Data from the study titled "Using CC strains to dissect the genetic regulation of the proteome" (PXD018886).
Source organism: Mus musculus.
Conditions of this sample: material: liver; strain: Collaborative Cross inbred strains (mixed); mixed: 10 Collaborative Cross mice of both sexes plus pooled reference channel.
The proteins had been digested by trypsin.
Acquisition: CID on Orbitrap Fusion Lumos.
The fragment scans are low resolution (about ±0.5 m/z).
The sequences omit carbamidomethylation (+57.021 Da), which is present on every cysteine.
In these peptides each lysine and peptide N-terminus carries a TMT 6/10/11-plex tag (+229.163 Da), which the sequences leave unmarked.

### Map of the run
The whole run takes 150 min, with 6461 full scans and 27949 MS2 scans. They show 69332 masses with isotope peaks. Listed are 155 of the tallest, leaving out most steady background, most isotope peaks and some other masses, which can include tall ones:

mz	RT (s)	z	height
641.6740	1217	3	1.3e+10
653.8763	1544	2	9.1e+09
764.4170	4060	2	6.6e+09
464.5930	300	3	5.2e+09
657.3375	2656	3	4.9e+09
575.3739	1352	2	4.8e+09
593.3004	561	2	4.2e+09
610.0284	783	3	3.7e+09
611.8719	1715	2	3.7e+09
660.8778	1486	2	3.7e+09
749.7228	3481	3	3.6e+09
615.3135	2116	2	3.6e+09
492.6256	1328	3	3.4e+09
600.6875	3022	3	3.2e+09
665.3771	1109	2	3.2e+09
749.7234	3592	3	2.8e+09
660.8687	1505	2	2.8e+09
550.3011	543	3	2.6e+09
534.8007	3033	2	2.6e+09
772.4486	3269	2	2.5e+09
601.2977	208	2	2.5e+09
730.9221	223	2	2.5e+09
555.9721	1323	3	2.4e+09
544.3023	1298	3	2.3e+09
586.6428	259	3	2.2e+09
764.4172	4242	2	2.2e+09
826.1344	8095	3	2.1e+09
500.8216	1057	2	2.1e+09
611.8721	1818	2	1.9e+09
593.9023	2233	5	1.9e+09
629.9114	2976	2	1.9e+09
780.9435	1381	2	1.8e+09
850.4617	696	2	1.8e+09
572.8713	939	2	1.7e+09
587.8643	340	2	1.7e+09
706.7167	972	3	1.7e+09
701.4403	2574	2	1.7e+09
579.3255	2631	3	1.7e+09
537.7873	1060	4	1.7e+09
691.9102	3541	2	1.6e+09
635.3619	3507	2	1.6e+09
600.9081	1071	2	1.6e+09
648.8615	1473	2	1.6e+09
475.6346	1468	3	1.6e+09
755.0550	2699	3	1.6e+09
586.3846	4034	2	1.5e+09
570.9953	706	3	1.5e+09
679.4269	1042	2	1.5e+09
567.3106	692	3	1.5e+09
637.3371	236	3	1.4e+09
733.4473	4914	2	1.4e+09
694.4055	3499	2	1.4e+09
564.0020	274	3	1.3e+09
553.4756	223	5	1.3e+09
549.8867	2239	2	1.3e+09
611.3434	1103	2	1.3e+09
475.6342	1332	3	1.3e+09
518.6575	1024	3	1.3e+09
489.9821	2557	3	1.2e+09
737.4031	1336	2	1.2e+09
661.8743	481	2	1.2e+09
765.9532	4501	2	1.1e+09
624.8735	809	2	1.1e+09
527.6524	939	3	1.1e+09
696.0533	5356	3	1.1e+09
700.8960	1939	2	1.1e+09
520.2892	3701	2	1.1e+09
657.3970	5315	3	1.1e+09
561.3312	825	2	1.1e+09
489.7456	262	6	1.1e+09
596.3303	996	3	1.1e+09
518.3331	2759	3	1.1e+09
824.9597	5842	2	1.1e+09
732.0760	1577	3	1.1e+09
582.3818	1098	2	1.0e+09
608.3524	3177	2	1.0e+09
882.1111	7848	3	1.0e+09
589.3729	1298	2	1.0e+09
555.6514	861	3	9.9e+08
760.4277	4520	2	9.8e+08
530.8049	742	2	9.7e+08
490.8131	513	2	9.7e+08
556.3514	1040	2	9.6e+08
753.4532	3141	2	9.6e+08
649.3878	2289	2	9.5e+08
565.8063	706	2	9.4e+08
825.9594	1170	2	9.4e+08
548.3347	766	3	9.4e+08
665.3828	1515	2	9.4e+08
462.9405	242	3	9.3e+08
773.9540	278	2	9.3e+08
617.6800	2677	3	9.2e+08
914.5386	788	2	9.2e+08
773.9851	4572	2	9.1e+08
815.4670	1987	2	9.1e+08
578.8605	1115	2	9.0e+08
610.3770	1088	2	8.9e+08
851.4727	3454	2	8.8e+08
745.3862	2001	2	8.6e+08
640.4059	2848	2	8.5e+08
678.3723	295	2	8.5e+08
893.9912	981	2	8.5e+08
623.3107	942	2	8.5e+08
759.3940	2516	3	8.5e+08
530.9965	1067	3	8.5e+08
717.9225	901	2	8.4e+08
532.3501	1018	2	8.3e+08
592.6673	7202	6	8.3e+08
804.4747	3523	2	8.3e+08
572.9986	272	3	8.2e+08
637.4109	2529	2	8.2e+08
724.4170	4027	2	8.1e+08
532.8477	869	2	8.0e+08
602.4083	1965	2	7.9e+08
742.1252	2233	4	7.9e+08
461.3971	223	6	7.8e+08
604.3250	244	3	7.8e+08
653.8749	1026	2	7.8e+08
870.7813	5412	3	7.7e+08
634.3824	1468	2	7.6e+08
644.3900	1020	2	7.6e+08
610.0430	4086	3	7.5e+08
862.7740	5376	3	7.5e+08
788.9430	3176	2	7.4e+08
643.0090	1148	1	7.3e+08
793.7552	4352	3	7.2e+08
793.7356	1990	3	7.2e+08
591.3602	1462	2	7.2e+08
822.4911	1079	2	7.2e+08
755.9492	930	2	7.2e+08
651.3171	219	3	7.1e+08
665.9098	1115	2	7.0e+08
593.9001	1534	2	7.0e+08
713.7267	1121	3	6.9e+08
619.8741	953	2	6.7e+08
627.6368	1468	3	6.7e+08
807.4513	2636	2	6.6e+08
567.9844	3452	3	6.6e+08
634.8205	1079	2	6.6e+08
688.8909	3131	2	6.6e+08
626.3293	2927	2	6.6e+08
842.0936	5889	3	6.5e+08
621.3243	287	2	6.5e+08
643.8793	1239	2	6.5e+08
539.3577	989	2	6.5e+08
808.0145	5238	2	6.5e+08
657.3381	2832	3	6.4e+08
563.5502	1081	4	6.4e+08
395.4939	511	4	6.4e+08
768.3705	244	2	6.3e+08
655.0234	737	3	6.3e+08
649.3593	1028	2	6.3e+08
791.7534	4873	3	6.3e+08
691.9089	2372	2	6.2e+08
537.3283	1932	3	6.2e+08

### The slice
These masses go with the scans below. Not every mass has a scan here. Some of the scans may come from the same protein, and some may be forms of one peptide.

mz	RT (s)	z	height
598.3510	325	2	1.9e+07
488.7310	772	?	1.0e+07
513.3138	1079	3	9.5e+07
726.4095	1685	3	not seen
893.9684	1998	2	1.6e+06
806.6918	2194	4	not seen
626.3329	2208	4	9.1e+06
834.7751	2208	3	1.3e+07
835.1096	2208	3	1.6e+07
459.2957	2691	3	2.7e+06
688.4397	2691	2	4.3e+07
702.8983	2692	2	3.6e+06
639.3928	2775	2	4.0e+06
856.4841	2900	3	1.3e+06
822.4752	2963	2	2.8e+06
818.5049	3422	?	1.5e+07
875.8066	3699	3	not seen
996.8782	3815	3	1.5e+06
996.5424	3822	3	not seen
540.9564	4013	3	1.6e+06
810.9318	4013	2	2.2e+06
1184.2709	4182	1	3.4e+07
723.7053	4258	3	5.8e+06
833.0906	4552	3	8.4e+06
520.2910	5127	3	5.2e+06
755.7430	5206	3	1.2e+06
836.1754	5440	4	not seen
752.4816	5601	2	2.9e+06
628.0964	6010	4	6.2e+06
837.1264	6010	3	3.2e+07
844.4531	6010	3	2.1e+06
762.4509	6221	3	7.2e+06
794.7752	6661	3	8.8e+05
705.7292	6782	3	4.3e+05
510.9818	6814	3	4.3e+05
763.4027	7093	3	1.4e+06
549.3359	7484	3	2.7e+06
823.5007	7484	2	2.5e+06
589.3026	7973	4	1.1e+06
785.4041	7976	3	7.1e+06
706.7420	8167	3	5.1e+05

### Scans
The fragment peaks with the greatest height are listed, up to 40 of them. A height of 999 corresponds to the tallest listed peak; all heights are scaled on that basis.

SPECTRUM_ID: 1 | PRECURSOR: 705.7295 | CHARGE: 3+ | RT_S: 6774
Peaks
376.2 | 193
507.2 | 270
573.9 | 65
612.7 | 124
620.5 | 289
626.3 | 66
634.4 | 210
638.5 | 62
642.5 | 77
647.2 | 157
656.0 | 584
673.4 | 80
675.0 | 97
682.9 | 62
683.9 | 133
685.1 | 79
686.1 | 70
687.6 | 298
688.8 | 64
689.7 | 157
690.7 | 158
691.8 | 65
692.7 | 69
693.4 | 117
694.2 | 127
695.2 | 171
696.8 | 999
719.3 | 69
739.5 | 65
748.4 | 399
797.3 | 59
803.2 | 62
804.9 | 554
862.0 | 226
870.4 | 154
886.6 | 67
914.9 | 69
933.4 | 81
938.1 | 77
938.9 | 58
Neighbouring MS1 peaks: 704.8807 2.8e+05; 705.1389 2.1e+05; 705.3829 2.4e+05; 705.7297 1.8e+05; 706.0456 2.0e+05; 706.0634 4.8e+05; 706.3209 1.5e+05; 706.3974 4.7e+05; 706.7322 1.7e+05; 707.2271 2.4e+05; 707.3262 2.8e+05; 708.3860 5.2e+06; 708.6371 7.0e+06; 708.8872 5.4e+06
Peptide: QFPFLAGNYEVIMK (90%)
Protein: DNA-directed RNA polymerase I subunit RPA1 (Polr1a, O35134)
What each peak is: 376.2 (y1+) | 507.2 (y2+) | 620.5 (y3+) | 634.4 (b9++) | 675.0 (y10-H2O++) | 683.9 (y10++) | 689.7 (b10-H2O++) | 719.3 (y4+) | 739.5 (b11-H2O++) | 748.4 (b11++) | 804.9 (b12++) | 870.4 (b13++ or y13-H2O++) | 933.4 (b6+)

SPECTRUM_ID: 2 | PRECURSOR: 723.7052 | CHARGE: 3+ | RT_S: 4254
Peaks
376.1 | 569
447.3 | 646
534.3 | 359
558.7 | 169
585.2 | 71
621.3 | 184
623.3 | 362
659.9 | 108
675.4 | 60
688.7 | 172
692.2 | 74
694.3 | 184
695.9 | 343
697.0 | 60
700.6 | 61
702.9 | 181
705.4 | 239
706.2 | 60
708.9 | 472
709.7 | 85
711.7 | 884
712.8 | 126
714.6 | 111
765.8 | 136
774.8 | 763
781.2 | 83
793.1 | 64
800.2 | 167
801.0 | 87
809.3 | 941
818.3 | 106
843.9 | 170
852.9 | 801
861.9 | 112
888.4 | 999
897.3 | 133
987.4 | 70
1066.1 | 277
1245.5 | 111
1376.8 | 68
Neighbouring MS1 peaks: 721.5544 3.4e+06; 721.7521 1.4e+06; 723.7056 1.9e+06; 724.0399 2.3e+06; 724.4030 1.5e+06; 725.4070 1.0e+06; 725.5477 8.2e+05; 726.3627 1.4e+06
Peptide: EELASDLEEMATSSAK (99%)
Protein: Nucleolar protein 56 (Nop56, Q9D6Z1)
What each peak is: 376.1 (y1+) | 447.3 (y2+) | 534.3 (y3+) | 558.7 (b8++) | 621.3 (y4+) | 623.3 (b9++) | 688.7 (b10++) | 705.4 (y5-NH3+) | 765.8 (b12-H2O++) | 774.8 (b12++) | 809.3 (b13-H2O++) | 818.3 (b13++) | 852.9 (b14-H2O++) | 861.9 (b14++) | 888.4 (b15-H2O++) | 897.3 (b15++ or y15-H2O++) | 987.4 (b7+) | 1245.5 (b9+) | 1376.8 (b10+)

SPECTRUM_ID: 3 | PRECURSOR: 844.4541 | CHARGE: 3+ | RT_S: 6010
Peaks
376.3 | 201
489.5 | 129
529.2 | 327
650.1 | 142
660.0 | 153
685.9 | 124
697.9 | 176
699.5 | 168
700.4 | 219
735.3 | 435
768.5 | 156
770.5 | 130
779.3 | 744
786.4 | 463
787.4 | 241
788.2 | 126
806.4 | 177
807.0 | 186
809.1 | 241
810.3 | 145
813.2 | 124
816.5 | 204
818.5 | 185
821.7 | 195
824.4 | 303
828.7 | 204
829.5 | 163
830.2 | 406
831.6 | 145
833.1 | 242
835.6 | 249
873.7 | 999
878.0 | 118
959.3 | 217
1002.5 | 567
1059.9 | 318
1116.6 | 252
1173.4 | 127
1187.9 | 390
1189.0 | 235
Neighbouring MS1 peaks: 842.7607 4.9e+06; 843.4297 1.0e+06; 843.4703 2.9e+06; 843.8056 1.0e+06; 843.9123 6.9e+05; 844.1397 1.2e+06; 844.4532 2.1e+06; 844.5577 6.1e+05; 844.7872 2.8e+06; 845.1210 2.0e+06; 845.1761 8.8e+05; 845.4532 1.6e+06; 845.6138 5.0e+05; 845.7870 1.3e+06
Peptide: AIDIYEQVGTSAMDSPLLK plus a sodium ion in place of a proton (+21.982 Da), site not determined (40%)
Protein: Alpha-soluble NSF attachment protein (Napa, Q9DB05), if the peptide is right
What each peak is: 376.3 (y1+) | 529.2 (b3+) | 685.9 (y11++) | 699.5 (y4+) | 735.3 (y12++) | 786.4 (y5+) | 873.7 (b14++) | 1059.9 (y17++)

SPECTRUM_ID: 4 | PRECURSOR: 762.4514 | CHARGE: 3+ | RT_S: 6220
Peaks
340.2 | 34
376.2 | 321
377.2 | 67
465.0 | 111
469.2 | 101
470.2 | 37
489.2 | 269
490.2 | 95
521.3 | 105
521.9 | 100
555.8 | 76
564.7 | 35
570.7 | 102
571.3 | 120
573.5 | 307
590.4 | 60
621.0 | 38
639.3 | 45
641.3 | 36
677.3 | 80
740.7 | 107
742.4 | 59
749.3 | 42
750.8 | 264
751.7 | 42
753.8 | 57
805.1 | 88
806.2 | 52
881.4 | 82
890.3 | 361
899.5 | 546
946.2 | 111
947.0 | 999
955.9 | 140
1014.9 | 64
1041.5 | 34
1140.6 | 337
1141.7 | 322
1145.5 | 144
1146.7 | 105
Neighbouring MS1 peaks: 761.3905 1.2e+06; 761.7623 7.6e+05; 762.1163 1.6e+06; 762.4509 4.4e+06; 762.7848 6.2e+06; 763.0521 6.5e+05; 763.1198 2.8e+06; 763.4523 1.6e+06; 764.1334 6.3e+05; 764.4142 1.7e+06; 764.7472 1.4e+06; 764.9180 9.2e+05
Peptide: LLSQQELVPELESTIK (90%)
Protein: GRIP and coiled-coil domain-containing protein 2 (Gcc2, Q8CHG3)
What each peak is: 376.2 (y1+) | 377.2 (y1+ iso1) | 489.2 (y2+) | 490.2 (y2+ iso1) | 521.3 (b7++) | 571.3 (b8++) | 573.5 (y8++) | 590.4 (y3+) | 677.3 (y4+) | 740.7 (b11++) | 805.1 (b12++) | 899.5 (b14++) | 955.9 (b15++) | 1041.5 (b7+) | 1140.6 (b8+) | 1145.5 (y8+) | 1146.7 (y8+ iso1)

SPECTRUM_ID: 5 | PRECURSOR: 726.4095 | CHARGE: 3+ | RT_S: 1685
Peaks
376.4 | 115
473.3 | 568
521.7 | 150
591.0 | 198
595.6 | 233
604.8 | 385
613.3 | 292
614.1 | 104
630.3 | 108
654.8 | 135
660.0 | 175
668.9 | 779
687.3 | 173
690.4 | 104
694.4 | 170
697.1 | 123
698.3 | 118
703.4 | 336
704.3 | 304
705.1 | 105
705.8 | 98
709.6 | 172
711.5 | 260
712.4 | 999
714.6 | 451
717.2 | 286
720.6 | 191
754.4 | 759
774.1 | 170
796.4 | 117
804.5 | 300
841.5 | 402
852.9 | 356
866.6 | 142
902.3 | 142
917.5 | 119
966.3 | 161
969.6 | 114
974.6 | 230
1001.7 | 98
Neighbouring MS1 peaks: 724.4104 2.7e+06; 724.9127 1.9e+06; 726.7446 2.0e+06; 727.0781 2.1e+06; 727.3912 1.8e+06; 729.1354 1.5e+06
Peptide: ACTLELGPHQSPALPK (99%)
Protein: FERM, ARHGEF and pleckstrin domain-containing protein 1 (Farp1, F8VPU2)
What each peak is: 376.4 (y1+) | 473.3 (y2+) | 604.8 (b9++) | 660.0 (b10-H2O++) | 668.9 (b10++) | 687.3 (y11++) | 703.4 (b11-H2O++) | 712.4 (b11++) | 720.6 (precursor-H2O+++) | 754.4 (y5+) | 796.4 (b13++) | 804.5 (b5+) | 841.5 (y6+) | 852.9 (b14++) | 917.5 (b6+) | 969.6 (y7+) | 974.6 (b7+)

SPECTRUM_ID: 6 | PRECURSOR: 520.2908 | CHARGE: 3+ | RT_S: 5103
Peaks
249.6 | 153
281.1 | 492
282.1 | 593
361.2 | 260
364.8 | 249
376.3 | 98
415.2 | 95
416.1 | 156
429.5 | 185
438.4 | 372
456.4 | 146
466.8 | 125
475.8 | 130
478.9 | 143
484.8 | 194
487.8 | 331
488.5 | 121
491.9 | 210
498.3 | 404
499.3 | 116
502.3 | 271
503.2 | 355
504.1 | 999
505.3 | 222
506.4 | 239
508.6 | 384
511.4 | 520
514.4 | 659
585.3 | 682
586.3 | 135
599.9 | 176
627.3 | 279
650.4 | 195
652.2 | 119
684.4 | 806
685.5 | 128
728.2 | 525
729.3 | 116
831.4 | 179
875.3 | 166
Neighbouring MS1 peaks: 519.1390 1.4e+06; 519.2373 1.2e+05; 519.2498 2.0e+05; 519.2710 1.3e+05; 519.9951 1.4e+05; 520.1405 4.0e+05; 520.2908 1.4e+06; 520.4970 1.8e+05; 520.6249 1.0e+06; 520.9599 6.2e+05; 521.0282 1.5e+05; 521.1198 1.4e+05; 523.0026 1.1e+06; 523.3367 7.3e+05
Peptide: LLEVFTEHWR (99%)
Protein: Golgi-specific brefeldin A-resistance guanine nucleotide exchange factor 1 (Gbf1, Q6DFZ1)
What each peak is: 249.6 (y3++) | 361.2 (y2+) | 364.8 (y5++) | 416.1 (b5++) | 438.4 (y6++) | 456.4 (b2+) | 466.8 (b6++) | 487.8 (y7++) | 498.3 (y3+) | 499.3 (y3+ iso1) | 514.4 (precursor-H2O+++) | 585.3 (b3+) | 586.3 (b3+ iso1) | 599.9 (b8++ or y9-H2O++) | 627.3 (y4+) | 684.4 (b4+) | 685.5 (b4+ iso1) | 728.2 (y5+) | 729.3 (y5+ iso1) | 831.4 (b5+) | 875.3 (y6+)

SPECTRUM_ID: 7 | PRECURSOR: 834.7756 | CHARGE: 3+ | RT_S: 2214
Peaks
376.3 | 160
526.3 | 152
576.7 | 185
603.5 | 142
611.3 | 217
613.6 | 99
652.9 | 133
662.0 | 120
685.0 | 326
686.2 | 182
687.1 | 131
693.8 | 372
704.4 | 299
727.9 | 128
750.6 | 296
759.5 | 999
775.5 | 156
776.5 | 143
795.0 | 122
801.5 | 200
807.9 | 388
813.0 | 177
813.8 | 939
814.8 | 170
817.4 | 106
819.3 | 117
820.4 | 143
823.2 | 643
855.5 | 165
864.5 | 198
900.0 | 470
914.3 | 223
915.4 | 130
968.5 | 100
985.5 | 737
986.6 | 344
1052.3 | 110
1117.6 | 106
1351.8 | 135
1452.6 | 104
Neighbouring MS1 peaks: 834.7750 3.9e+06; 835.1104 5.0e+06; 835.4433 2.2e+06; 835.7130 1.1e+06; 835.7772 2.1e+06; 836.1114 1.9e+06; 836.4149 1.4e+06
Peptide: ENVDNLHTSM[+15.9949]MPLATNLK (85%) or ENVDNLHTSMM[+15.9949]PLATNLK (15%)
The site of the modification is ambiguous.
Protein: Apolipoprotein A-IV (Apoa4, P06728)
What each peak is (first sequence): 376.3 (y1+) | 526.3 (b7++) | 603.5 (y3+) | 611.3 (b9-H2O++) | 685.0 (b10-H2O++) | 693.8 (b10++) | 704.4 (y4+) | 750.6 (b11-H2O++) | 759.5 (b11++) | 775.5 (y5+) | 795.0 (y12++) | 801.5 (b5+) | 807.9 (b12++) | 855.5 (b13-H2O++) | 864.5 (b13++) | 900.0 (b14++) | 914.3 (b6+) | 915.4 (b6+ iso1) | 968.5 (y7-NH3+) | 985.5 (y7+) | 986.6 (y7+ iso1)

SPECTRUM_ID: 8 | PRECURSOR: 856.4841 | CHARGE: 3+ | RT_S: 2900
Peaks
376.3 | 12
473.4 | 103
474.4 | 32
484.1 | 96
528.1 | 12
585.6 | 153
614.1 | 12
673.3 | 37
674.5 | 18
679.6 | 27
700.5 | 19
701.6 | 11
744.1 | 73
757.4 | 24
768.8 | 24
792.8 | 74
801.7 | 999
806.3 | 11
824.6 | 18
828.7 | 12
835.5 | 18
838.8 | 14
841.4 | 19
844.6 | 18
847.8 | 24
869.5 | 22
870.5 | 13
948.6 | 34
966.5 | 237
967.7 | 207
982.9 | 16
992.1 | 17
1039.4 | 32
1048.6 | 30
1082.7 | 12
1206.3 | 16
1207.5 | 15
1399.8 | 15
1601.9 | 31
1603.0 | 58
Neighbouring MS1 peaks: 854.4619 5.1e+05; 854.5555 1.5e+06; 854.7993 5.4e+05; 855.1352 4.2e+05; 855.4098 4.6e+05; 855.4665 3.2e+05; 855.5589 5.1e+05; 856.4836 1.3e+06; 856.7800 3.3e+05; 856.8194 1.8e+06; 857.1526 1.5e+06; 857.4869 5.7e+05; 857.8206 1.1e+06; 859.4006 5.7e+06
Peptide: LKPQEN[+0.9840]GMEDPPVSLPK (90%)
Protein: Nucleolar protein 56 (Nop56, Q9D6Z1)
What each peak is: 473.4 (y2+) | 474.4 (y2+ iso1) | 484.1 (y7++) | 585.6 (b6++) | 673.3 (y4+) | 674.5 (y4+ iso1) | 679.6 (b8++) | 700.5 (b2+) | 701.6 (b2+ iso1) | 744.1 (b9++) | 757.4 (y12++) | 801.7 (b10++) | 869.5 (y6+) | 870.5 (y6+ iso1) | 948.6 (y7-H2O+) | 966.5 (y7+) | 1601.9 (b10+)

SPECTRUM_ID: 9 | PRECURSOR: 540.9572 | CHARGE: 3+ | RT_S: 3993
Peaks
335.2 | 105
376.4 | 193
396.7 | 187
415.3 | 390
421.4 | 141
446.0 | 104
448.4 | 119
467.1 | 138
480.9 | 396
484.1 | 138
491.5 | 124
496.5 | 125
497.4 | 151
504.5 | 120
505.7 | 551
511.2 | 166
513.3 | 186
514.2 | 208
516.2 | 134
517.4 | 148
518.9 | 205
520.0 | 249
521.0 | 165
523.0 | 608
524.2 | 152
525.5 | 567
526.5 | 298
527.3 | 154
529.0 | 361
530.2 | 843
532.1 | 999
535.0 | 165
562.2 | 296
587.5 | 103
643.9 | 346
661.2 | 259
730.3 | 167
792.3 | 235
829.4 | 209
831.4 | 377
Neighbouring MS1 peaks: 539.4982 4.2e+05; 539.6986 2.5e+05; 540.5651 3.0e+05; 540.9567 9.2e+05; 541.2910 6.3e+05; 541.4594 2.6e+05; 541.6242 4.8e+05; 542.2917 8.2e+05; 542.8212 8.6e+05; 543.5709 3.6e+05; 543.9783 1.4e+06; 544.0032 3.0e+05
Peptide: NVTWVMVNLCR (99%)
Protein: Importin subunit alpha-3 (Kpna4, O35343)
What each peak is: 335.2 (y2+) | 396.7 (y6++) | 415.3 (b5++ or a2+) | 480.9 (b6++) | 516.2 (a3+) | 527.3 (b3-NH3+) | 530.2 (b7++) | 535.0 (precursor-H2O+++) | 562.2 (y4+) | 587.5 (b8++) | 643.9 (b9++) | 661.2 (y5+) | 730.3 (b4+) | 792.3 (y6+) | 829.4 (b5+)

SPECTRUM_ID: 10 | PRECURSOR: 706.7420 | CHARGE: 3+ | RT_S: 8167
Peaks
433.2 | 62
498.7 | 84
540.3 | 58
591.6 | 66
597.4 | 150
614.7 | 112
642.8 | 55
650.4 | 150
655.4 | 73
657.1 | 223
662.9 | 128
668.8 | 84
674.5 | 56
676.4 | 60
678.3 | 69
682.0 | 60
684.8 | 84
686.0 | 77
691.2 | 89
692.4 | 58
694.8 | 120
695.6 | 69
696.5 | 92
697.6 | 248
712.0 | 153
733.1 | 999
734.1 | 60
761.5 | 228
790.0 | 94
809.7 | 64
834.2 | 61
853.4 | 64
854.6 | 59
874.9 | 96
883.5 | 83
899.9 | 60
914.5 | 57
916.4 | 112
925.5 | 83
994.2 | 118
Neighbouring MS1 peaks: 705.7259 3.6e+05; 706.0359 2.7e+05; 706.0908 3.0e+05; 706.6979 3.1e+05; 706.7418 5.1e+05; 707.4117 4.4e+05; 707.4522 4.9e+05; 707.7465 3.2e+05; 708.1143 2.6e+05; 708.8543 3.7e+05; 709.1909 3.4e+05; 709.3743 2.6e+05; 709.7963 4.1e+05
Peptide: LPSLDQLQGQLVGGLTHL (90%)
Protein: Large ribosomal subunit protein uL10m (Mrpl10, Q3TBW2)
What each peak is: 540.3 (y5+) | 591.6 (b9++) | 597.4 (y6+) | 655.4 (b10++) | 696.5 (y7+) | 712.0 (b11++) | 761.5 (b12++) | 790.0 (b13++) | 874.9 (b15++) | 883.5 (b6+) | 925.5 (b16++) | 994.2 (b17++)

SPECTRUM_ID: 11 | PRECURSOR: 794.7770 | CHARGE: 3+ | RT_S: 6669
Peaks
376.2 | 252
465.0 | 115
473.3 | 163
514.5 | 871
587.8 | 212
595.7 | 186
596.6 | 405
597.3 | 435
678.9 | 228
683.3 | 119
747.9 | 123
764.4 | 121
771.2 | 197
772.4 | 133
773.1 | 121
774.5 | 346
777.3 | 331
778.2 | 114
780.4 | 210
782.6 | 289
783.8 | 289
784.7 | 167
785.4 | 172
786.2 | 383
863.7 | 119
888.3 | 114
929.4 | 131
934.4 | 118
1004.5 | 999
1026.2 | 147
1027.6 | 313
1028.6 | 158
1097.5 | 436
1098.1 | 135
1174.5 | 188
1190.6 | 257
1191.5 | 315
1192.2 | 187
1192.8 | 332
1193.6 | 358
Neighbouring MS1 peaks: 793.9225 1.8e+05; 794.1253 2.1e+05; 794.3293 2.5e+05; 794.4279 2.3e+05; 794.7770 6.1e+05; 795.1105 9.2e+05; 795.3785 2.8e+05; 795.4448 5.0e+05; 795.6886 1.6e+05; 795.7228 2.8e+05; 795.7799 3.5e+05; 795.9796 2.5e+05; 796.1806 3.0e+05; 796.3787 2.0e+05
Peptide: IVLAGMNVYPSEFENIK (75%)
Protein: Protein disulfide-isomerase A5 (Pdia5, Q921X9), if the peptide is right
What each peak is: 376.2 (y1+) | 514.5 (b8++) | 595.7 (b9++) | 597.3 (y8++) | 683.3 (b5+) | 785.4 (y11++) | 1004.5 (b16++) | 1027.6 (b8+) | 1028.6 (b8+ iso1) | 1190.6 (b9+)

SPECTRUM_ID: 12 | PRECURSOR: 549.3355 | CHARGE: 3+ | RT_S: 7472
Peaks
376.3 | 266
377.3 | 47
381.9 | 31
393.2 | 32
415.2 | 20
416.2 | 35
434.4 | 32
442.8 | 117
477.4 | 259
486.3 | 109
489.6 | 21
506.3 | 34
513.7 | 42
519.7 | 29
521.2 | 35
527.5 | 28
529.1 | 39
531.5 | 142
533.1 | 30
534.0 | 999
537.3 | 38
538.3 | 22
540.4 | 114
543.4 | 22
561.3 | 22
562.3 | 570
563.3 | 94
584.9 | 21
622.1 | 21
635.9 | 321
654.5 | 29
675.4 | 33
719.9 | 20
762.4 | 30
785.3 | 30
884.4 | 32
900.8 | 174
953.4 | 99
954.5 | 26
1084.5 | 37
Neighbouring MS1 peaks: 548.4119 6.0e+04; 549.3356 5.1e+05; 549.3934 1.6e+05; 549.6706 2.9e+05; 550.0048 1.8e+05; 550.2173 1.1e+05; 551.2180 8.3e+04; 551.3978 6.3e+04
Peptide: DLIDVVSLWK (99%)
Protein: F-box only protein 6 (Fbxo6, Q9QZN4)
What each peak is: 376.3 (y1+) | 377.3 (y1+ iso1) | 381.9 (y4++) | 393.2 (b5++) | 442.8 (b6++) | 477.4 (b7-H2O++) | 486.3 (b7++) | 534.0 (b8-H2O++) | 562.3 (y2+) | 563.3 (y2+ iso1) | 635.9 (b9++) | 675.4 (y3+) | 762.4 (y4+) | 785.3 (b5+) | 884.4 (b6+) | 953.4 (b7-H2O+) | 954.5 (b7-H2O+ iso1) | 1084.5 (b8+)

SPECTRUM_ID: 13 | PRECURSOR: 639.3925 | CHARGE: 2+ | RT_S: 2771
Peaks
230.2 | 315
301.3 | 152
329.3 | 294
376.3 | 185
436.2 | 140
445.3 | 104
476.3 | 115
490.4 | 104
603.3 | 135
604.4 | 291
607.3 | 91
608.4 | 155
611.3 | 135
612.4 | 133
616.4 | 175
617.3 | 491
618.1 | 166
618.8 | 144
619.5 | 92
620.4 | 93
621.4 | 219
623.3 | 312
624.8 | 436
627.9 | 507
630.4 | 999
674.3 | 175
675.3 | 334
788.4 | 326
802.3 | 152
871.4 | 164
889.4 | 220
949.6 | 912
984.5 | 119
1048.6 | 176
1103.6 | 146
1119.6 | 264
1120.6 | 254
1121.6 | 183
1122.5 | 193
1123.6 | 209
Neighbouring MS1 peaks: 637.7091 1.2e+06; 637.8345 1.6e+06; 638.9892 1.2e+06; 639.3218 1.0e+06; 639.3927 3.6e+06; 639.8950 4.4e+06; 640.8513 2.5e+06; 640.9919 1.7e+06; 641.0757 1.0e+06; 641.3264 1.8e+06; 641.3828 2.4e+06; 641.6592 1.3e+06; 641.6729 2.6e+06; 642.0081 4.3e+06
Peptide: VFQAITLTR (99%)
Protein: Uroporphyrinogen decarboxylase (Urod, P70697)
What each peak is: 301.3 (a1+) | 329.3 (b1+) | 476.3 (b2+) | 490.4 (y4+) | 603.3 (y5+) | 604.4 (b3+) | 630.4 (precursor-H2O++) | 674.3 (y6+) | 675.3 (b4+) | 788.4 (b5+) | 802.3 (y7+) | 871.4 (b6-H2O+) | 889.4 (b6+) | 949.6 (y8+) | 984.5 (b7-H2O+) | 1103.6 (b8+)

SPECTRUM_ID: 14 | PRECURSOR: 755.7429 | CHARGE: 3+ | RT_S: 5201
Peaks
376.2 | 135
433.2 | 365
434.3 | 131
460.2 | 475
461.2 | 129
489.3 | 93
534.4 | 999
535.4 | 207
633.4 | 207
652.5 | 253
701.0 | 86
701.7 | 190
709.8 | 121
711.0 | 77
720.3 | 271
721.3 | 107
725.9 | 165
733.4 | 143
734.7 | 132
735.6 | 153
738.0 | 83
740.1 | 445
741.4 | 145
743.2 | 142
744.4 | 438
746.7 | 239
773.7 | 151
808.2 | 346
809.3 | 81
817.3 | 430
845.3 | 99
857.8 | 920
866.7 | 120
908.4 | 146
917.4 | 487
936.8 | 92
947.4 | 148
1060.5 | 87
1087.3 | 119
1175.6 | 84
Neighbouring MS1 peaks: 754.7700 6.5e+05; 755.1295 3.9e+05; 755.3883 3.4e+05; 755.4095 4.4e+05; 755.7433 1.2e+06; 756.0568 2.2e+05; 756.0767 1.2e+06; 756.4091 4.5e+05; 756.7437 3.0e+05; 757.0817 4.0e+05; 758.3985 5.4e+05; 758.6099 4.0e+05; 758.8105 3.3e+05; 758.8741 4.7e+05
Peptide: MVPGFWLNEGGQSVTGK (99%)
Protein: FGGY carbohydrate kinase domain-containing protein (Fggy, A2AJL3)
What each peak is: 376.2 (y1+) | 433.2 (y2+) | 434.3 (y2+ iso1) | 460.2 (b2+) | 461.2 (b2+ iso1) | 534.4 (y3+) | 535.4 (y3+ iso1) | 633.4 (y4+) | 652.5 (b9++) | 709.8 (b11++) | 720.3 (y5+) | 721.3 (y5+ iso1) | 733.4 (a5+) | 808.2 (b13-H2O++) | 817.3 (b13++) | 866.7 (b14++) | 917.4 (b15++) | 947.4 (b6+) | 1060.5 (b7+)

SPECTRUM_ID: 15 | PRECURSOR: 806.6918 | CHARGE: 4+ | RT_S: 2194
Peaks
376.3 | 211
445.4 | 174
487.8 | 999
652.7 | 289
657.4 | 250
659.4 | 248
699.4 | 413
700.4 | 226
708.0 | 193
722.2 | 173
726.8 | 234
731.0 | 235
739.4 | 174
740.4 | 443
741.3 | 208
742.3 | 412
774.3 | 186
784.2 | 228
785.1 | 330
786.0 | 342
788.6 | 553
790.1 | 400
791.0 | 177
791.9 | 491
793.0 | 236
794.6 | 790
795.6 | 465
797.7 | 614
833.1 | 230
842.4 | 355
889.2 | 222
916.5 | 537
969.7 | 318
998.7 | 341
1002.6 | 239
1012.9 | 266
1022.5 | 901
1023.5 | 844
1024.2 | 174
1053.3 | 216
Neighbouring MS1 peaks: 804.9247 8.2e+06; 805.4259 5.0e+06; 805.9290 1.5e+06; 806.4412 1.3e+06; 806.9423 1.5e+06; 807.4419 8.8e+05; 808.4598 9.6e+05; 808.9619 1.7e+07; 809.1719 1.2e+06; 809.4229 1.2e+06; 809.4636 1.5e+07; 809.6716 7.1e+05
Peptide: SCPSEVLVCTTSPDRPGPPTRPLIK as its M+1 isotope (95%)
Protein: Fibronectin type III domain-containing protein 3B (Fndc3b, Q6NWW9)
What each peak is: 376.3 (y1+) | 445.4 (b6++) | 699.4 (y4+) | 700.4 (y4+ iso1) | 731.0 (y11++) | 788.6 (y12++) | 790.1 (b5+) | 791.0 (b5+ iso1) | 842.4 (b21+++) | 889.2 (b6+) | 916.5 (y23+++) | 969.7 (y24+++) | 1002.6 (b7+)

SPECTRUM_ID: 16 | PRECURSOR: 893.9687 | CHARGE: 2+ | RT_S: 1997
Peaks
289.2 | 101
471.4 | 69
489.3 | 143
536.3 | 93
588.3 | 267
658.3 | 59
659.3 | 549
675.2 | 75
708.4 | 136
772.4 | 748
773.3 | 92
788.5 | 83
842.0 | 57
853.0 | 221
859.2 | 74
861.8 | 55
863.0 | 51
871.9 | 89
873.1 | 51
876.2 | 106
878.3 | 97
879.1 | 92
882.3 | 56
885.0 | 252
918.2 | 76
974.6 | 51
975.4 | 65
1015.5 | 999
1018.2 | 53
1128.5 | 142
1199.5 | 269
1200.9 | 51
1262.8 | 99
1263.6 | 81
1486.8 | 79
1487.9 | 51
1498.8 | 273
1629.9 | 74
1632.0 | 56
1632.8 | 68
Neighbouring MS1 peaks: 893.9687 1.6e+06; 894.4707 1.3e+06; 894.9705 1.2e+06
Peptide: ATSVALPGWSPSDNR (99%)
Protein: Serine/threonine-protein kinase N2 (Pkn2, Q8BWW9)
What each peak is: 289.2 (y2+) | 471.4 (b3-H2O+) | 489.3 (b3+) | 588.3 (b4+ or y5+) | 658.3 (y6-NH3+) | 659.3 (b5+) | 675.2 (y6+) | 772.4 (b6+) | 773.3 (b6+ iso1) | 885.0 (precursor-H2O++) | 918.2 (y8+) | 1015.5 (y9+) | 1128.5 (y10+) | 1199.5 (y11+ or b10+) | 1486.8 (y14+) | 1487.9 (y14+ iso1) | 1498.8 (b13+)

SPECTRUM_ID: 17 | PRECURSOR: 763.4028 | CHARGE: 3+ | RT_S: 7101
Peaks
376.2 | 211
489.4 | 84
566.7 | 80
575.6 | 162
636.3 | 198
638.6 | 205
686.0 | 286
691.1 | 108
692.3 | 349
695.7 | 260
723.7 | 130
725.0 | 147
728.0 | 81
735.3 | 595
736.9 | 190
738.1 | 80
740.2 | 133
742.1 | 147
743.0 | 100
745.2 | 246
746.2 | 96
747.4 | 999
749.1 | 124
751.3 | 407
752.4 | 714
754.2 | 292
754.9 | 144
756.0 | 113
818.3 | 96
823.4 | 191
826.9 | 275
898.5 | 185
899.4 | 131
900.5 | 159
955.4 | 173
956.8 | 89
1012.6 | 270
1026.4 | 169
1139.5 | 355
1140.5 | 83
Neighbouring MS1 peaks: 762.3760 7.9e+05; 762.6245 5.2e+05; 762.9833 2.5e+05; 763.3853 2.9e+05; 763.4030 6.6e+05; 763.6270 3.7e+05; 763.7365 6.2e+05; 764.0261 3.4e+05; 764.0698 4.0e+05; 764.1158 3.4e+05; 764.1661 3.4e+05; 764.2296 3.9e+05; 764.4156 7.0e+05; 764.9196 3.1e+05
Peptide: YFWNDAIHNFDFLK (99%)
Protein: Polyamine-transporting ATPase 13A3 (Atp13a3, Q5XF89)
What each peak is: 376.2 (y1+) | 489.4 (y2+) | 575.6 (y7++) | 636.3 (y3+) | 638.6 (b8++) | 695.7 (b9++) | 725.0 (y10++) | 751.3 (y4+) | 823.4 (b4-NH3+) | 826.9 (b11++) | 898.5 (y5+) | 899.4 (y5+ iso1) | 900.5 (b12++) | 955.4 (b5+) | 956.8 (b13++) | 1012.6 (y6+) | 1026.4 (b6+) | 1139.5 (b7+) | 1140.5 (b7+ iso1)

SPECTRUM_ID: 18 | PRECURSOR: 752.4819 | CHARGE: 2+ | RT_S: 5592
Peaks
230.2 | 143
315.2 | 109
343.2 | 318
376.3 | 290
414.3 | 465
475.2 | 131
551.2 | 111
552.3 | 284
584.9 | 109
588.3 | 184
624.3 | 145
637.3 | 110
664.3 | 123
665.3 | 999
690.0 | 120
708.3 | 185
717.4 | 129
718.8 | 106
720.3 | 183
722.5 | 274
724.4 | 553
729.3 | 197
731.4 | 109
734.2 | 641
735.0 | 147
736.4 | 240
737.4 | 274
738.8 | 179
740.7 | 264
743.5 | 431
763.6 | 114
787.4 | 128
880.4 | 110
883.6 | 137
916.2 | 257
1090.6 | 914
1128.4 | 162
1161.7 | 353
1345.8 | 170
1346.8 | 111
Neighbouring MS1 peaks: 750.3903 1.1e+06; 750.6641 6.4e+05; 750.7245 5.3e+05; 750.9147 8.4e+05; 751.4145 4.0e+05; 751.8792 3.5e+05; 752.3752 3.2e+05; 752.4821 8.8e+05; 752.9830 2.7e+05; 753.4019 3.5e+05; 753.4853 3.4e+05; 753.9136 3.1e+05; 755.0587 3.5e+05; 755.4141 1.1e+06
Peptide: LAPLYELVK (99%)
Protein: Complement component C7 (C7, D3YXF5)
What each peak is: 315.2 (a1+) | 343.2 (b1+) | 376.3 (y1+) | 414.3 (b2+) | 475.2 (y2+) | 588.3 (y3+) | 624.3 (b4+) | 717.4 (y4+) | 743.5 (precursor-H2O++) | 787.4 (b5+) | 880.4 (y5+) | 1090.6 (y7+) | 1161.7 (y8+)

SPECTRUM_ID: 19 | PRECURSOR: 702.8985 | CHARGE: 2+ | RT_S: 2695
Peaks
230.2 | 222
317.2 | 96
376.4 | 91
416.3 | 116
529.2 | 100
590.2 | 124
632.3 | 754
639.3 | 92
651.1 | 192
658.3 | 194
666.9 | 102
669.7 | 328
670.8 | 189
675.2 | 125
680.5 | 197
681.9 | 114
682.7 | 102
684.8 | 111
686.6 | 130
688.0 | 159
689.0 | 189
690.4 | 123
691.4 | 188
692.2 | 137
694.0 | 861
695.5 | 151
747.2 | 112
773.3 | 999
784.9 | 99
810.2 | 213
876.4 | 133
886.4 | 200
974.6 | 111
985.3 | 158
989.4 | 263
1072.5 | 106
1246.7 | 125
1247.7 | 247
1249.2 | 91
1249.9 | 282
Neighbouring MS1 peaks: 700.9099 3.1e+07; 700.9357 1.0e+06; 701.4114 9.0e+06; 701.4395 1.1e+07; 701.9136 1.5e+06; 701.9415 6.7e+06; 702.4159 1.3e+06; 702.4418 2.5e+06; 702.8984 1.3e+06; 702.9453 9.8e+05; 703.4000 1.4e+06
Peptide: SVLEDLVSTGR (99%)
Protein: E3 UFM1-protein ligase 1 (Ufl1, Q8CCJ3)
What each peak is: 317.2 (b1+) | 416.3 (b2+) | 529.2 (b3+) | 632.3 (y6+) | 658.3 (b4+) | 694.0 (precursor-H2O++) | 747.2 (y7+) | 773.3 (b5+) | 876.4 (y8+) | 886.4 (b6+) | 989.4 (y9+) | 1072.5 (b8+)

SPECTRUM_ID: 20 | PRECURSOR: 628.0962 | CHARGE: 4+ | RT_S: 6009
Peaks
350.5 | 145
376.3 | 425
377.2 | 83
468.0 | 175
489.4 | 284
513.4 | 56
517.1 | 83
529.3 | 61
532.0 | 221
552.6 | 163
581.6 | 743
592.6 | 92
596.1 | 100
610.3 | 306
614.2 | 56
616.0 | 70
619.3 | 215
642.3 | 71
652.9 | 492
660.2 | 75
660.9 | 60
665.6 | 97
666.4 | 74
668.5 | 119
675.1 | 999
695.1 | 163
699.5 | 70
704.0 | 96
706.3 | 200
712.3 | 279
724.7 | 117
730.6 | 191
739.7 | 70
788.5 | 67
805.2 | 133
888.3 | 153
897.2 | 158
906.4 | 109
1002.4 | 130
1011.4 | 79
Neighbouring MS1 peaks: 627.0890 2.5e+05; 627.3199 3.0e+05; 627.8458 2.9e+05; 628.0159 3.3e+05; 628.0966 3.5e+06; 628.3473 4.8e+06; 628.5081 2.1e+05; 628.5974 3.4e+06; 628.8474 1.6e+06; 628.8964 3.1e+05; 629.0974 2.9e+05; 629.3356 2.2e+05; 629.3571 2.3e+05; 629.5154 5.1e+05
Peptide: AIDIYEQVGTSAMDSPLLK (99%)
Protein: Alpha-soluble NSF attachment protein (Napa, Q9DB05)
What each peak is: 350.5 (y4++) | 376.3 (y1+) | 377.2 (y1+ iso1) | 468.0 (b6++) | 489.4 (y2+) | 517.1 (y7++) | 529.3 (b3+) | 552.6 (y8++) | 581.6 (b8++) | 596.1 (y9++) | 610.3 (b9++) | 642.3 (b4+) | 660.2 (b10++) | 675.1 (y11++) | 695.1 (b11-H2O++) | 699.5 (y4+) | 704.0 (b11++) | 724.7 (y12++) | 730.6 (b12-H2O++) | 739.7 (b12++) | 805.2 (b13++) | 897.2 (b15-H2O++) | 906.4 (b15++ or a6+) | 1011.4 (b17++)

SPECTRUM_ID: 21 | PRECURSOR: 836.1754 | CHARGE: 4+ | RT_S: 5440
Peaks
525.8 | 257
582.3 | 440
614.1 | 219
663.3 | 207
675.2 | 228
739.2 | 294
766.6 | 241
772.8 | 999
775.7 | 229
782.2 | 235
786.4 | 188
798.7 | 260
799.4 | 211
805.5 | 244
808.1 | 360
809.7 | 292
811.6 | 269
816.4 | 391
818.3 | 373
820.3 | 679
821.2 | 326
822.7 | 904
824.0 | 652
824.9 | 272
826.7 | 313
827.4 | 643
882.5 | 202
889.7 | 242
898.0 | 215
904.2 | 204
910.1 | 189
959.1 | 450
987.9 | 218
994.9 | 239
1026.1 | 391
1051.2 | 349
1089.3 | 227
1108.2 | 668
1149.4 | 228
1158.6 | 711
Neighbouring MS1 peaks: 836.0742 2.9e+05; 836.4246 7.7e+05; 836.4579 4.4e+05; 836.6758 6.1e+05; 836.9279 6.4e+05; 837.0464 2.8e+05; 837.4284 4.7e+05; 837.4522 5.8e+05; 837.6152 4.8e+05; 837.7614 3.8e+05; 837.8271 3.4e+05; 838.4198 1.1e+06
Peptide: VHPDLCVIWVDAHTDINTPLTTSSGNLH (90%)
Protein: Arginase-1 (Arg1, Q61176)
What each peak is: 525.8 (b7++) | 582.3 (b8++) | 614.1 (y6+) | 739.2 (b17+++) | 772.8 (b18+++) | 799.4 (y8-NH3+ or b19-H2O+++) | 816.4 (y8+) | 818.3 (b12++) | 994.9 (b15++) | 1051.2 (b16++) | 1108.2 (b17++) | 1158.6 (b18++)

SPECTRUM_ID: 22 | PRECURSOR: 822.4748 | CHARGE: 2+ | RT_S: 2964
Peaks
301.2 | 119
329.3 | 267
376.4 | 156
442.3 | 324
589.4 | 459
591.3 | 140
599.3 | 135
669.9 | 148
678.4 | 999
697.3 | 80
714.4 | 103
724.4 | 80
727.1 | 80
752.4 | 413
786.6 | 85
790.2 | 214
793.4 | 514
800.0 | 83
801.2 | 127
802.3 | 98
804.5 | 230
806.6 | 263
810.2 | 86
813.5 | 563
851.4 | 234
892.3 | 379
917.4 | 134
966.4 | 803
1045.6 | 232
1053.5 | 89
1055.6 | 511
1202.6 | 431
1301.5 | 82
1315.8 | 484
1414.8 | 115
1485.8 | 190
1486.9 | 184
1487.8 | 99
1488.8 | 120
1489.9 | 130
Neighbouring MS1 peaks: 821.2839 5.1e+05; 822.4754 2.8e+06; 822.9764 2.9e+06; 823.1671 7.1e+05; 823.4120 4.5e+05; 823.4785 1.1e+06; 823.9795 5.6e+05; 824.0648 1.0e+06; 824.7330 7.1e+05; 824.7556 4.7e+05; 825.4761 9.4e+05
Peptide: VLFYVDSGSAK (99%)
Protein: Complement component C7 (C7, D3YXF5)
What each peak is: 301.2 (a1+) | 329.3 (b1+) | 376.4 (y1+) | 442.3 (b2+) | 589.4 (b3+) | 591.3 (y4+) | 678.4 (y5+) | 724.4 (a4+) | 752.4 (b4+) | 793.4 (y6+) | 813.5 (precursor-H2O++) | 851.4 (b5+) | 892.3 (y7+) | 966.4 (b6+) | 1053.5 (b7+) | 1055.6 (y8+) | 1202.6 (y9+) | 1315.8 (y10+)

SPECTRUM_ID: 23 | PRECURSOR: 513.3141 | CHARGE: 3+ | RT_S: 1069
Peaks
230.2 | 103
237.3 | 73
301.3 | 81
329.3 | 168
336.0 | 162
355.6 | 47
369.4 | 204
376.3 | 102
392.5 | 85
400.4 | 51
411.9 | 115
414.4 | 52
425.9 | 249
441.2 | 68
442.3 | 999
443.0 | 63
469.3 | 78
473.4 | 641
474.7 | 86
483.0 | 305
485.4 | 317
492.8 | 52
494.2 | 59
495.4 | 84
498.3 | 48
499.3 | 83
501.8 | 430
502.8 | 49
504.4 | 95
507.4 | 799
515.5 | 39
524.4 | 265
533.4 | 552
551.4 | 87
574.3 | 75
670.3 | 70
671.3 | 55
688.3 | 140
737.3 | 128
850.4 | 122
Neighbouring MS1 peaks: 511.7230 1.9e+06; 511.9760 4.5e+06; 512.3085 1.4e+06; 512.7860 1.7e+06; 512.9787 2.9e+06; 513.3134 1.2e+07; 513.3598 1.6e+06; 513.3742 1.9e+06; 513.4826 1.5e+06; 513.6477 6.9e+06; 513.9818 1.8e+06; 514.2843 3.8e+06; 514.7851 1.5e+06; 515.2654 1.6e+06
Peptide: HLAWINTPK (99%)
Protein: Peroxiredoxin-1 (Prdx1, P35700)
What each peak is: 237.3 (y2++) | 369.4 (b4++) | 376.3 (y1+) | 425.9 (b5++) | 473.4 (y2+) | 483.0 (b6++) | 485.4 (y6-H2O++) | 494.2 (y6++) | 507.4 (precursor-H2O+++) | 524.4 (b7-H2O++) | 533.4 (b7++) | 551.4 (b3+) | 574.3 (y3+) | 688.3 (y4+) | 737.3 (b4+) | 850.4 (b5+)

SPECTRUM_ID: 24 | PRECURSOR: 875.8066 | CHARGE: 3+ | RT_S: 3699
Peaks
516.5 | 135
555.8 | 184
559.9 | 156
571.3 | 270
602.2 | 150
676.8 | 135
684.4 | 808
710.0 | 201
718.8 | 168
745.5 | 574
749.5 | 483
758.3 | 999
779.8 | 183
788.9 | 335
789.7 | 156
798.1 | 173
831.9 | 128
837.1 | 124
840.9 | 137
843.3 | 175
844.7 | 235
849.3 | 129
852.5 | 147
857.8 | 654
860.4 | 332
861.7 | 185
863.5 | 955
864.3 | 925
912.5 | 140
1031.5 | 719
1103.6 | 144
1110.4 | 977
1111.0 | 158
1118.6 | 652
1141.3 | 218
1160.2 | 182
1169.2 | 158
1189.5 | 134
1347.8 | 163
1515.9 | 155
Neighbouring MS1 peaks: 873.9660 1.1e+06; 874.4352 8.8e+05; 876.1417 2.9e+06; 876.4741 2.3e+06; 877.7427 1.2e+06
Peptide: DLILPNGGTPAGTASPASSSSLLNR (99%)
Protein: Sorting nexin-30 (Snx30, Q8CE50)
What each peak is: 516.5 (y10++) | 555.8 (b9++) | 559.9 (y11++) | 571.3 (b3+) | 602.2 (y5+) | 684.4 (b4+) | 710.0 (y15++ or b13-H2O++) | 718.8 (b13++) | 745.5 (b14-H2O++) | 749.5 (y16-H2O++) | 758.3 (y16++) | 788.9 (b15-H2O++) | 798.1 (b15++) | 863.5 (y8+) | 1031.5 (y10+) | 1103.6 (b22-H2O++) | 1118.6 (y11+) | 1141.3 (y24++) | 1160.2 (b23-H2O++) | 1169.2 (b23++) | 1189.5 (y12+) | 1347.8 (y14+) | 1515.9 (y16+)

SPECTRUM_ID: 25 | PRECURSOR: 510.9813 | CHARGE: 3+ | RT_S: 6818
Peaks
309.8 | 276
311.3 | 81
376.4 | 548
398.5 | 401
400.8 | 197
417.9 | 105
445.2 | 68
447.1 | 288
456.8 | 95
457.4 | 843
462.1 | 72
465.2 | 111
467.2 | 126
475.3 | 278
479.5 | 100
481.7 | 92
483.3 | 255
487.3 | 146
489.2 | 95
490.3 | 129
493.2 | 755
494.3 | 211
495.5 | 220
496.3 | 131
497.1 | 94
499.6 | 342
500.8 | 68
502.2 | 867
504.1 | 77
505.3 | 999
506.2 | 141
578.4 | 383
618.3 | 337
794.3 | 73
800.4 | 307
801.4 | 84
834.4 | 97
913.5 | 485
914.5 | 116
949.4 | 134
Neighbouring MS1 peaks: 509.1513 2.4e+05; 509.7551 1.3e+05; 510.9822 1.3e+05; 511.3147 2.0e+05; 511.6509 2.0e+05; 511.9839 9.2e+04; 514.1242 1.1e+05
Peptide: GVLDWLIEK (99%)
Protein: Inhibitor of Bruton tyrosine kinase (Ibtk, Q6ZPR6)
What each peak is: 309.8 (y3++) | 376.4 (y1+) | 400.8 (b5++) | 457.4 (b6++) | 487.3 (y2-H2O+) | 505.3 (y2+) | 506.2 (y2+ iso1) | 578.4 (b8++) | 618.3 (y3+) | 800.4 (b5+) | 801.4 (b5+ iso1) | 913.5 (b6+) | 914.5 (b6+ iso1)

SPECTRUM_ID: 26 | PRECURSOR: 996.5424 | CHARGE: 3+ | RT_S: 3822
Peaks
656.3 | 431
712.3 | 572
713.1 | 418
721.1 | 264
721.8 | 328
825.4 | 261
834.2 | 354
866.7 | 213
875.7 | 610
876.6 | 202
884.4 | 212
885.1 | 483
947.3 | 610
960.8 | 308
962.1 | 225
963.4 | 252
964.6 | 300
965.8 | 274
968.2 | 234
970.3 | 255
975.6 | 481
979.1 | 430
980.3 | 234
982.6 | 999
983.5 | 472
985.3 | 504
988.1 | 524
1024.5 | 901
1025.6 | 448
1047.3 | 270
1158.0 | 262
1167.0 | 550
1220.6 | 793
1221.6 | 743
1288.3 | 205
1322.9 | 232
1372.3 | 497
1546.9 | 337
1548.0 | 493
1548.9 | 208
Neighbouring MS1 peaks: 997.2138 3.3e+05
Peptide: AIPTVNHSGTFSPQTPVPATVPVVDAR (90%)
Protein: Serine/threonine-protein kinase N2 (Pkn2, Q8BWW9)
What each peak is: 656.3 (y6+) | 721.8 (y21+++ or b12++) | 825.4 (b6+) | 834.2 (b14++) | 884.4 (b15++) | 970.3 (y19++) | 982.6 (b17++) | 1024.5 (y10+) | 1025.6 (y10+ iso1) | 1158.0 (b21-H2O++ or b21-NH3++) | 1167.0 (b21++) | 1220.6 (y12+) | 1221.6 (y12+ iso1) | 1546.9 (y15+)

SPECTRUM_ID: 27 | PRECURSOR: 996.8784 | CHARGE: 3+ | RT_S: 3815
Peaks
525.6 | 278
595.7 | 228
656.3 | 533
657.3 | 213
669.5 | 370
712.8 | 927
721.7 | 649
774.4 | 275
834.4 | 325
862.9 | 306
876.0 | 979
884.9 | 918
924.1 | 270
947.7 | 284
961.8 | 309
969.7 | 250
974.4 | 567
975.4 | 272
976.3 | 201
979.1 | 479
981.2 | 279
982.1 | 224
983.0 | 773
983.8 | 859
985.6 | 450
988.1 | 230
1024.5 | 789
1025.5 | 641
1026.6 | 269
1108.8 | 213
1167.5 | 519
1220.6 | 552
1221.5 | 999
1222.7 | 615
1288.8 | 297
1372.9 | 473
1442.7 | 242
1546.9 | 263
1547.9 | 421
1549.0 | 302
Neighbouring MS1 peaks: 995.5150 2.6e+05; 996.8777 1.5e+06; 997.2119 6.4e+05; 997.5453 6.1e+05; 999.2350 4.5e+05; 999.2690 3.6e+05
Peptide: AIPTVN[+0.9840]HSGTFSPQTPVPATVPVVDAR (30%) or AIPTVNHSGTFSPQTPVPATVPVVDAR as its M+1 isotope (15%) or AIPTVNHSGTFSPQ[+0.9840]TPVPATVPVVDAR (15%)
Deamidation and a 13C precursor both add about 1 Da.
Protein: Serine/threonine-protein kinase N2 (Pkn2, Q8BWW9), if the peptide is right
What each peak is (first sequence): 525.6 (b8++) | 656.3 (y6+) | 657.3 (y6+ iso1) | 721.7 (b12++ or y21+++) | 834.4 (b14++) | 876.0 (b15-H2O++) | 884.9 (b15++) | 969.7 (y19++) | 983.0 (b17++) | 1024.5 (y10+) | 1025.5 (y10+ iso1) | 1108.8 (b20-H2O++) | 1167.5 (b21++) | 1220.6 (y12+) | 1442.7 (b12+) | 1546.9 (y15+)

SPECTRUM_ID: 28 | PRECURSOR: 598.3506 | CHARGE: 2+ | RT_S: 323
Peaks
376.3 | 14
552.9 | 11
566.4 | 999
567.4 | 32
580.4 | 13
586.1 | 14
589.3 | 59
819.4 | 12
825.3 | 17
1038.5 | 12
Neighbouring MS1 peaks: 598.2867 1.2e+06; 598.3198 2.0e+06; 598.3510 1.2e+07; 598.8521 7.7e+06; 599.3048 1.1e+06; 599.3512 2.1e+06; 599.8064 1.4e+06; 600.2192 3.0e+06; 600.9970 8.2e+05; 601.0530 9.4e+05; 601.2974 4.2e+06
Peptide: DSSITSK (40%)
Protein: Glutamate receptor-interacting protein 1 (Grip1, Q925T6), if the peptide is right
What each peak is: 376.3 (y1+) | 589.3 (precursor-H2O++)

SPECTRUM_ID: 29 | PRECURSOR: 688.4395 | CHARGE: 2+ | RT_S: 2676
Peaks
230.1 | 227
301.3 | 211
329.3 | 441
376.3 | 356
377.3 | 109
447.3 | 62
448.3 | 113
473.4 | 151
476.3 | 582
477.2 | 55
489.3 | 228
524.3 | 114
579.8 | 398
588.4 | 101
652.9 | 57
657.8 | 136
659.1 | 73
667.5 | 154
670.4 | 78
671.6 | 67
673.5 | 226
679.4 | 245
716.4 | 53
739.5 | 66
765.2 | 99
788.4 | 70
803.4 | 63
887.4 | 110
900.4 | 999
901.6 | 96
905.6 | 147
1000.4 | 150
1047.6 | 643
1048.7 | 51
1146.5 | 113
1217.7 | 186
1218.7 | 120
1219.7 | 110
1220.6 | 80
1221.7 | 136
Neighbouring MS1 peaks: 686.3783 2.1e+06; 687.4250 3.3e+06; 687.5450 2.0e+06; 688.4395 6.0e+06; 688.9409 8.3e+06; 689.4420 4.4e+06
Peptide: VFPSQVLK (99%)
Protein: Large ribosomal subunit protein uL10m (Mrpl10, Q3TBW2)
What each peak is: 301.3 (a1+) | 329.3 (b1+) | 376.3 (y1+) | 377.3 (y1+ iso1) | 448.3 (a2+) | 476.3 (b2+) | 477.2 (b2+ iso1) | 489.3 (y2+) | 524.3 (y7++) | 588.4 (y3+) | 679.4 (precursor-H2O++) | 716.4 (y4+) | 788.4 (b5+) | 803.4 (y5+) | 887.4 (b6+) | 900.4 (y6+) | 901.6 (y6+ iso1) | 1000.4 (b7+) | 1047.6 (y7+) | 1048.7 (y7+ iso1)

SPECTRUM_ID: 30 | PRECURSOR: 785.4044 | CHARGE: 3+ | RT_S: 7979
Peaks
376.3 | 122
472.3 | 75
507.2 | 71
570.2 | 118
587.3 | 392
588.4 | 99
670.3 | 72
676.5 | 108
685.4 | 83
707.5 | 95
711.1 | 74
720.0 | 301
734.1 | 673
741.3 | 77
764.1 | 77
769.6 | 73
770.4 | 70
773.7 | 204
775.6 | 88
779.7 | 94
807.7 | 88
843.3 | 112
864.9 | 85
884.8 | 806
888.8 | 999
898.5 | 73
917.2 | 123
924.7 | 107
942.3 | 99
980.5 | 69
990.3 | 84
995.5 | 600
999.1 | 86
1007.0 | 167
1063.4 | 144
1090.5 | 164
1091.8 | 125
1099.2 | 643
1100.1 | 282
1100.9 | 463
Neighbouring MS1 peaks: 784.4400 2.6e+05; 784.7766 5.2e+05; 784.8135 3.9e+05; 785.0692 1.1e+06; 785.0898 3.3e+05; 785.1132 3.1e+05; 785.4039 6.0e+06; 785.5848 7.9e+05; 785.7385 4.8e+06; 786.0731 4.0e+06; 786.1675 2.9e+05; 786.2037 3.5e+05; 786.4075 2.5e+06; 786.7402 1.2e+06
Peptide: LEDLSESIVNDFAYMK plus a sodium ion in place of a proton (+21.982 Da), site not determined (90%)
Protein: Transmembrane emp24 domain-containing protein 10 (Tmed10, Q9D1D4)
What each peak is: 376.3 (y1+) | 472.3 (b2+) | 507.2 (y2+) | 570.2 (y7++ or b3-NH3+) | 587.3 (b3+) | 588.4 (b3+ iso1) | 670.3 (y3+) | 676.5 (y9++) | 711.1 (y10-H2O++) | 720.0 (y10++) | 734.1 (b11++) | 741.3 (y4+) | 769.6 (b5-H2O+) | 775.6 (y11-H2O++) | 779.7 (precursor-H2O+++) | 807.7 (b12++) | 843.3 (b13++) | 884.8 (y13++) | 888.8 (y5+) | 898.5 (b6-H2O+) | 924.7 (b14++) | 942.3 (y14++) | 990.3 (b15++) | 1007.0 (y15++)

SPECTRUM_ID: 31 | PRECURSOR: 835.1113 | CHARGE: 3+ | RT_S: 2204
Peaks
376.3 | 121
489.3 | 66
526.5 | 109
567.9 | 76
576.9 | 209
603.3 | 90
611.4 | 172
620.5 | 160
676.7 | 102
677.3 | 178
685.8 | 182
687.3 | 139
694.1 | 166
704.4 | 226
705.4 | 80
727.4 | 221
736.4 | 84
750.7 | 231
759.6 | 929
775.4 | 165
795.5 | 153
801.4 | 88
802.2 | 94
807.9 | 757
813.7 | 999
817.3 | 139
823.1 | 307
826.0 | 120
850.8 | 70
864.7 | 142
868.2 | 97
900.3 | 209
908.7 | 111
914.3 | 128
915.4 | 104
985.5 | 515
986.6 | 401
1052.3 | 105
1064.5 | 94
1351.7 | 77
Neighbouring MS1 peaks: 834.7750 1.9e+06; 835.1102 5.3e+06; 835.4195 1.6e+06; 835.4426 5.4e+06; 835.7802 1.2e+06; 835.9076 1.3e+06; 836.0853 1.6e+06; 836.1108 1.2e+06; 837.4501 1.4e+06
Peptide: ENVDNLHTSMM[+15.9949]PLATNLK as its M+1 isotope (65%) or ENVDNLHTSM[+15.9949]MPLATNLK as its M+1 isotope (35%)
The site of the modification is ambiguous.
Protein: Apolipoprotein A-IV (Apoa4, P06728)
What each peak is (first sequence): 376.3 (y1+) | 489.3 (y2+) | 526.5 (b7++) | 576.9 (b8++) | 603.3 (y3+) | 611.4 (b9-H2O++) | 620.5 (b9++) | 685.8 (b10++) | 687.3 (b4+) | 704.4 (y4+) | 705.4 (y4+ iso1) | 750.7 (b11-NH3++ or b11-H2O++) | 759.6 (b11++) | 775.4 (y5+) | 801.4 (b5+) | 807.9 (b12++) | 864.7 (b13++) | 908.7 (y14++) | 914.3 (b6+) | 985.5 (y7+) | 986.6 (y7+ iso1) | 1064.5 (b17++)

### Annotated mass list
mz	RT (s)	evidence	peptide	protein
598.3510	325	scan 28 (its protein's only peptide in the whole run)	DSSITSK (only a guess)	Grip1, if the peptide is right (rests on one peptide)
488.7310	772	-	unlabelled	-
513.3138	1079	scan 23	HLAWINTPK	Prdx1
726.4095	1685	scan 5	ACTLELGPHQSPALPK	Farp1
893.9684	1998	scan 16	ATSVALPGWSPSDNR	Pkn2
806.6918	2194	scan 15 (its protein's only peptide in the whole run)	SCPSEVLVCTTSPDRPGPPTRPLIK as its M+1 isotope	Fndc3b (rests on one peptide)
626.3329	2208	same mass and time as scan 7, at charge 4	ENVDNLHTSM[+15.9949]MPLATNLK (site uncertain)	Apoa4
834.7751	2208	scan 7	ENVDNLHTSM[+15.9949]MPLATNLK (site uncertain)	Apoa4
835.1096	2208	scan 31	ENVDNLHTSMM[+15.9949]PLATNLK as its M+1 isotope (site uncertain)	Apoa4
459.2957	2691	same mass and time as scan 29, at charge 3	VFPSQVLK	Mrpl10
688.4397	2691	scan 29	VFPSQVLK	Mrpl10
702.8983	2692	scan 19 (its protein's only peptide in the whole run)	SVLEDLVSTGR	Ufl1 (rests on one peptide)
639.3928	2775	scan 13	VFQAITLTR	Urod
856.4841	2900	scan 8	LKPQEN[+0.9840]GMEDPPVSLPK	Nop56
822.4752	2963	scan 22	VLFYVDSGSAK	C7
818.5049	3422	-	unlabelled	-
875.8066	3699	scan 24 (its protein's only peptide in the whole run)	DLILPNGGTPAGTASPASSSSLLNR	Snx30 (rests on one peptide)
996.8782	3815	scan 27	AIPTVN[+0.9840]HSGTFSPQTPVPATVPVVDAR (only a guess)	Pkn2, if the peptide is right
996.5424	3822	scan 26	AIPTVNHSGTFSPQTPVPATVPVVDAR	Pkn2
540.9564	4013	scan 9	NVTWVMVNLCR	Kpna4
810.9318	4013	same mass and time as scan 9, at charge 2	NVTWVMVNLCR	Kpna4
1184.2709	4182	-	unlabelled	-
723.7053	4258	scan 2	EELASDLEEMATSSAK	Nop56
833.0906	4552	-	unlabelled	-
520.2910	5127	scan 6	LLEVFTEHWR	Gbf1
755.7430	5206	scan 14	MVPGFWLNEGGQSVTGK	Fggy
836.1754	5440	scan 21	VHPDLCVIWVDAHTDINTPLTTSSGNLH	Arg1
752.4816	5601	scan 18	LAPLYELVK	C7
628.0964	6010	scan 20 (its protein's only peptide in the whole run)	AIDIYEQVGTSAMDSPLLK	Napa (rests on one peptide)
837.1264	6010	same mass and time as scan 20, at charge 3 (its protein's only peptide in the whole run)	AIDIYEQVGTSAMDSPLLK	Napa (rests on one peptide)
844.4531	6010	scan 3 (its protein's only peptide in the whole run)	AIDIYEQVGTSAMDSPLLK plus a sodium ion in place of a proton (+21.982 Da), site not determined (only a guess)	Napa, if the peptide is right (rests on one peptide)
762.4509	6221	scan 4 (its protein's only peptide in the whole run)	LLSQQELVPELESTIK	Gcc2 (rests on one peptide)
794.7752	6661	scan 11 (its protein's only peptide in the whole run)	IVLAGMNVYPSEFENIK (uncertain)	Pdia5, if the peptide is right (rests on one peptide)
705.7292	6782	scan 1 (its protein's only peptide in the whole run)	QFPFLAGNYEVIMK	Polr1a (rests on one peptide)
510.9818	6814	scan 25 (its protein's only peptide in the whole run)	GVLDWLIEK	Ibtk (rests on one peptide)
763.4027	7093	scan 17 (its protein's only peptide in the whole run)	YFWNDAIHNFDFLK	Atp13a3 (rests on one peptide)
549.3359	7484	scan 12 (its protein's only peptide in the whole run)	DLIDVVSLWK	Fbxo6 (rests on one peptide)
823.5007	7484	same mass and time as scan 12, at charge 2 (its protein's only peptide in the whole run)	DLIDVVSLWK	Fbxo6 (rests on one peptide)
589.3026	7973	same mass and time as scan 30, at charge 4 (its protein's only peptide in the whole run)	LEDLSESIVNDFAYMK, carrying a sodium ion in place of a proton (+21.982 Da) at an undetermined site	Tmed10 (rests on one peptide)
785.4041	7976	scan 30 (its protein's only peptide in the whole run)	LEDLSESIVNDFAYMK and a sodium ion in place of a proton (+21.982 Da), position not fixed by the fragments	Tmed10 (rests on one peptide)
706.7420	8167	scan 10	LPSLDQLQGQLVGGLTHL	Mrpl10

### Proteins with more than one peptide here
- Scans 2 and 8: 2 peptides of Nucleolar protein 56 (Nop56, Q9D6Z1). These scans cover residues 484-500 and 509-524 of its 580 residues.
- Scans 10 and 29: 2 peptides of Large ribosomal subunit protein uL10m (Mrpl10, Q3TBW2). These scans cover residues 125-132 and 197-214 of its 262 residues.
- Scans 16 and 26: 2 peptides of Serine/threonine-protein kinase N2 (Pkn2, Q8BWW9). These scans cover residues 350-364 and 523-549 of its 983 residues. Scan 27 may belong here too.
- Scans 18 and 22: 2 peptides of Complement component C7 (C7, D3YXF5). These scans cover residues 314-324 and 421-429 of its 845 residues.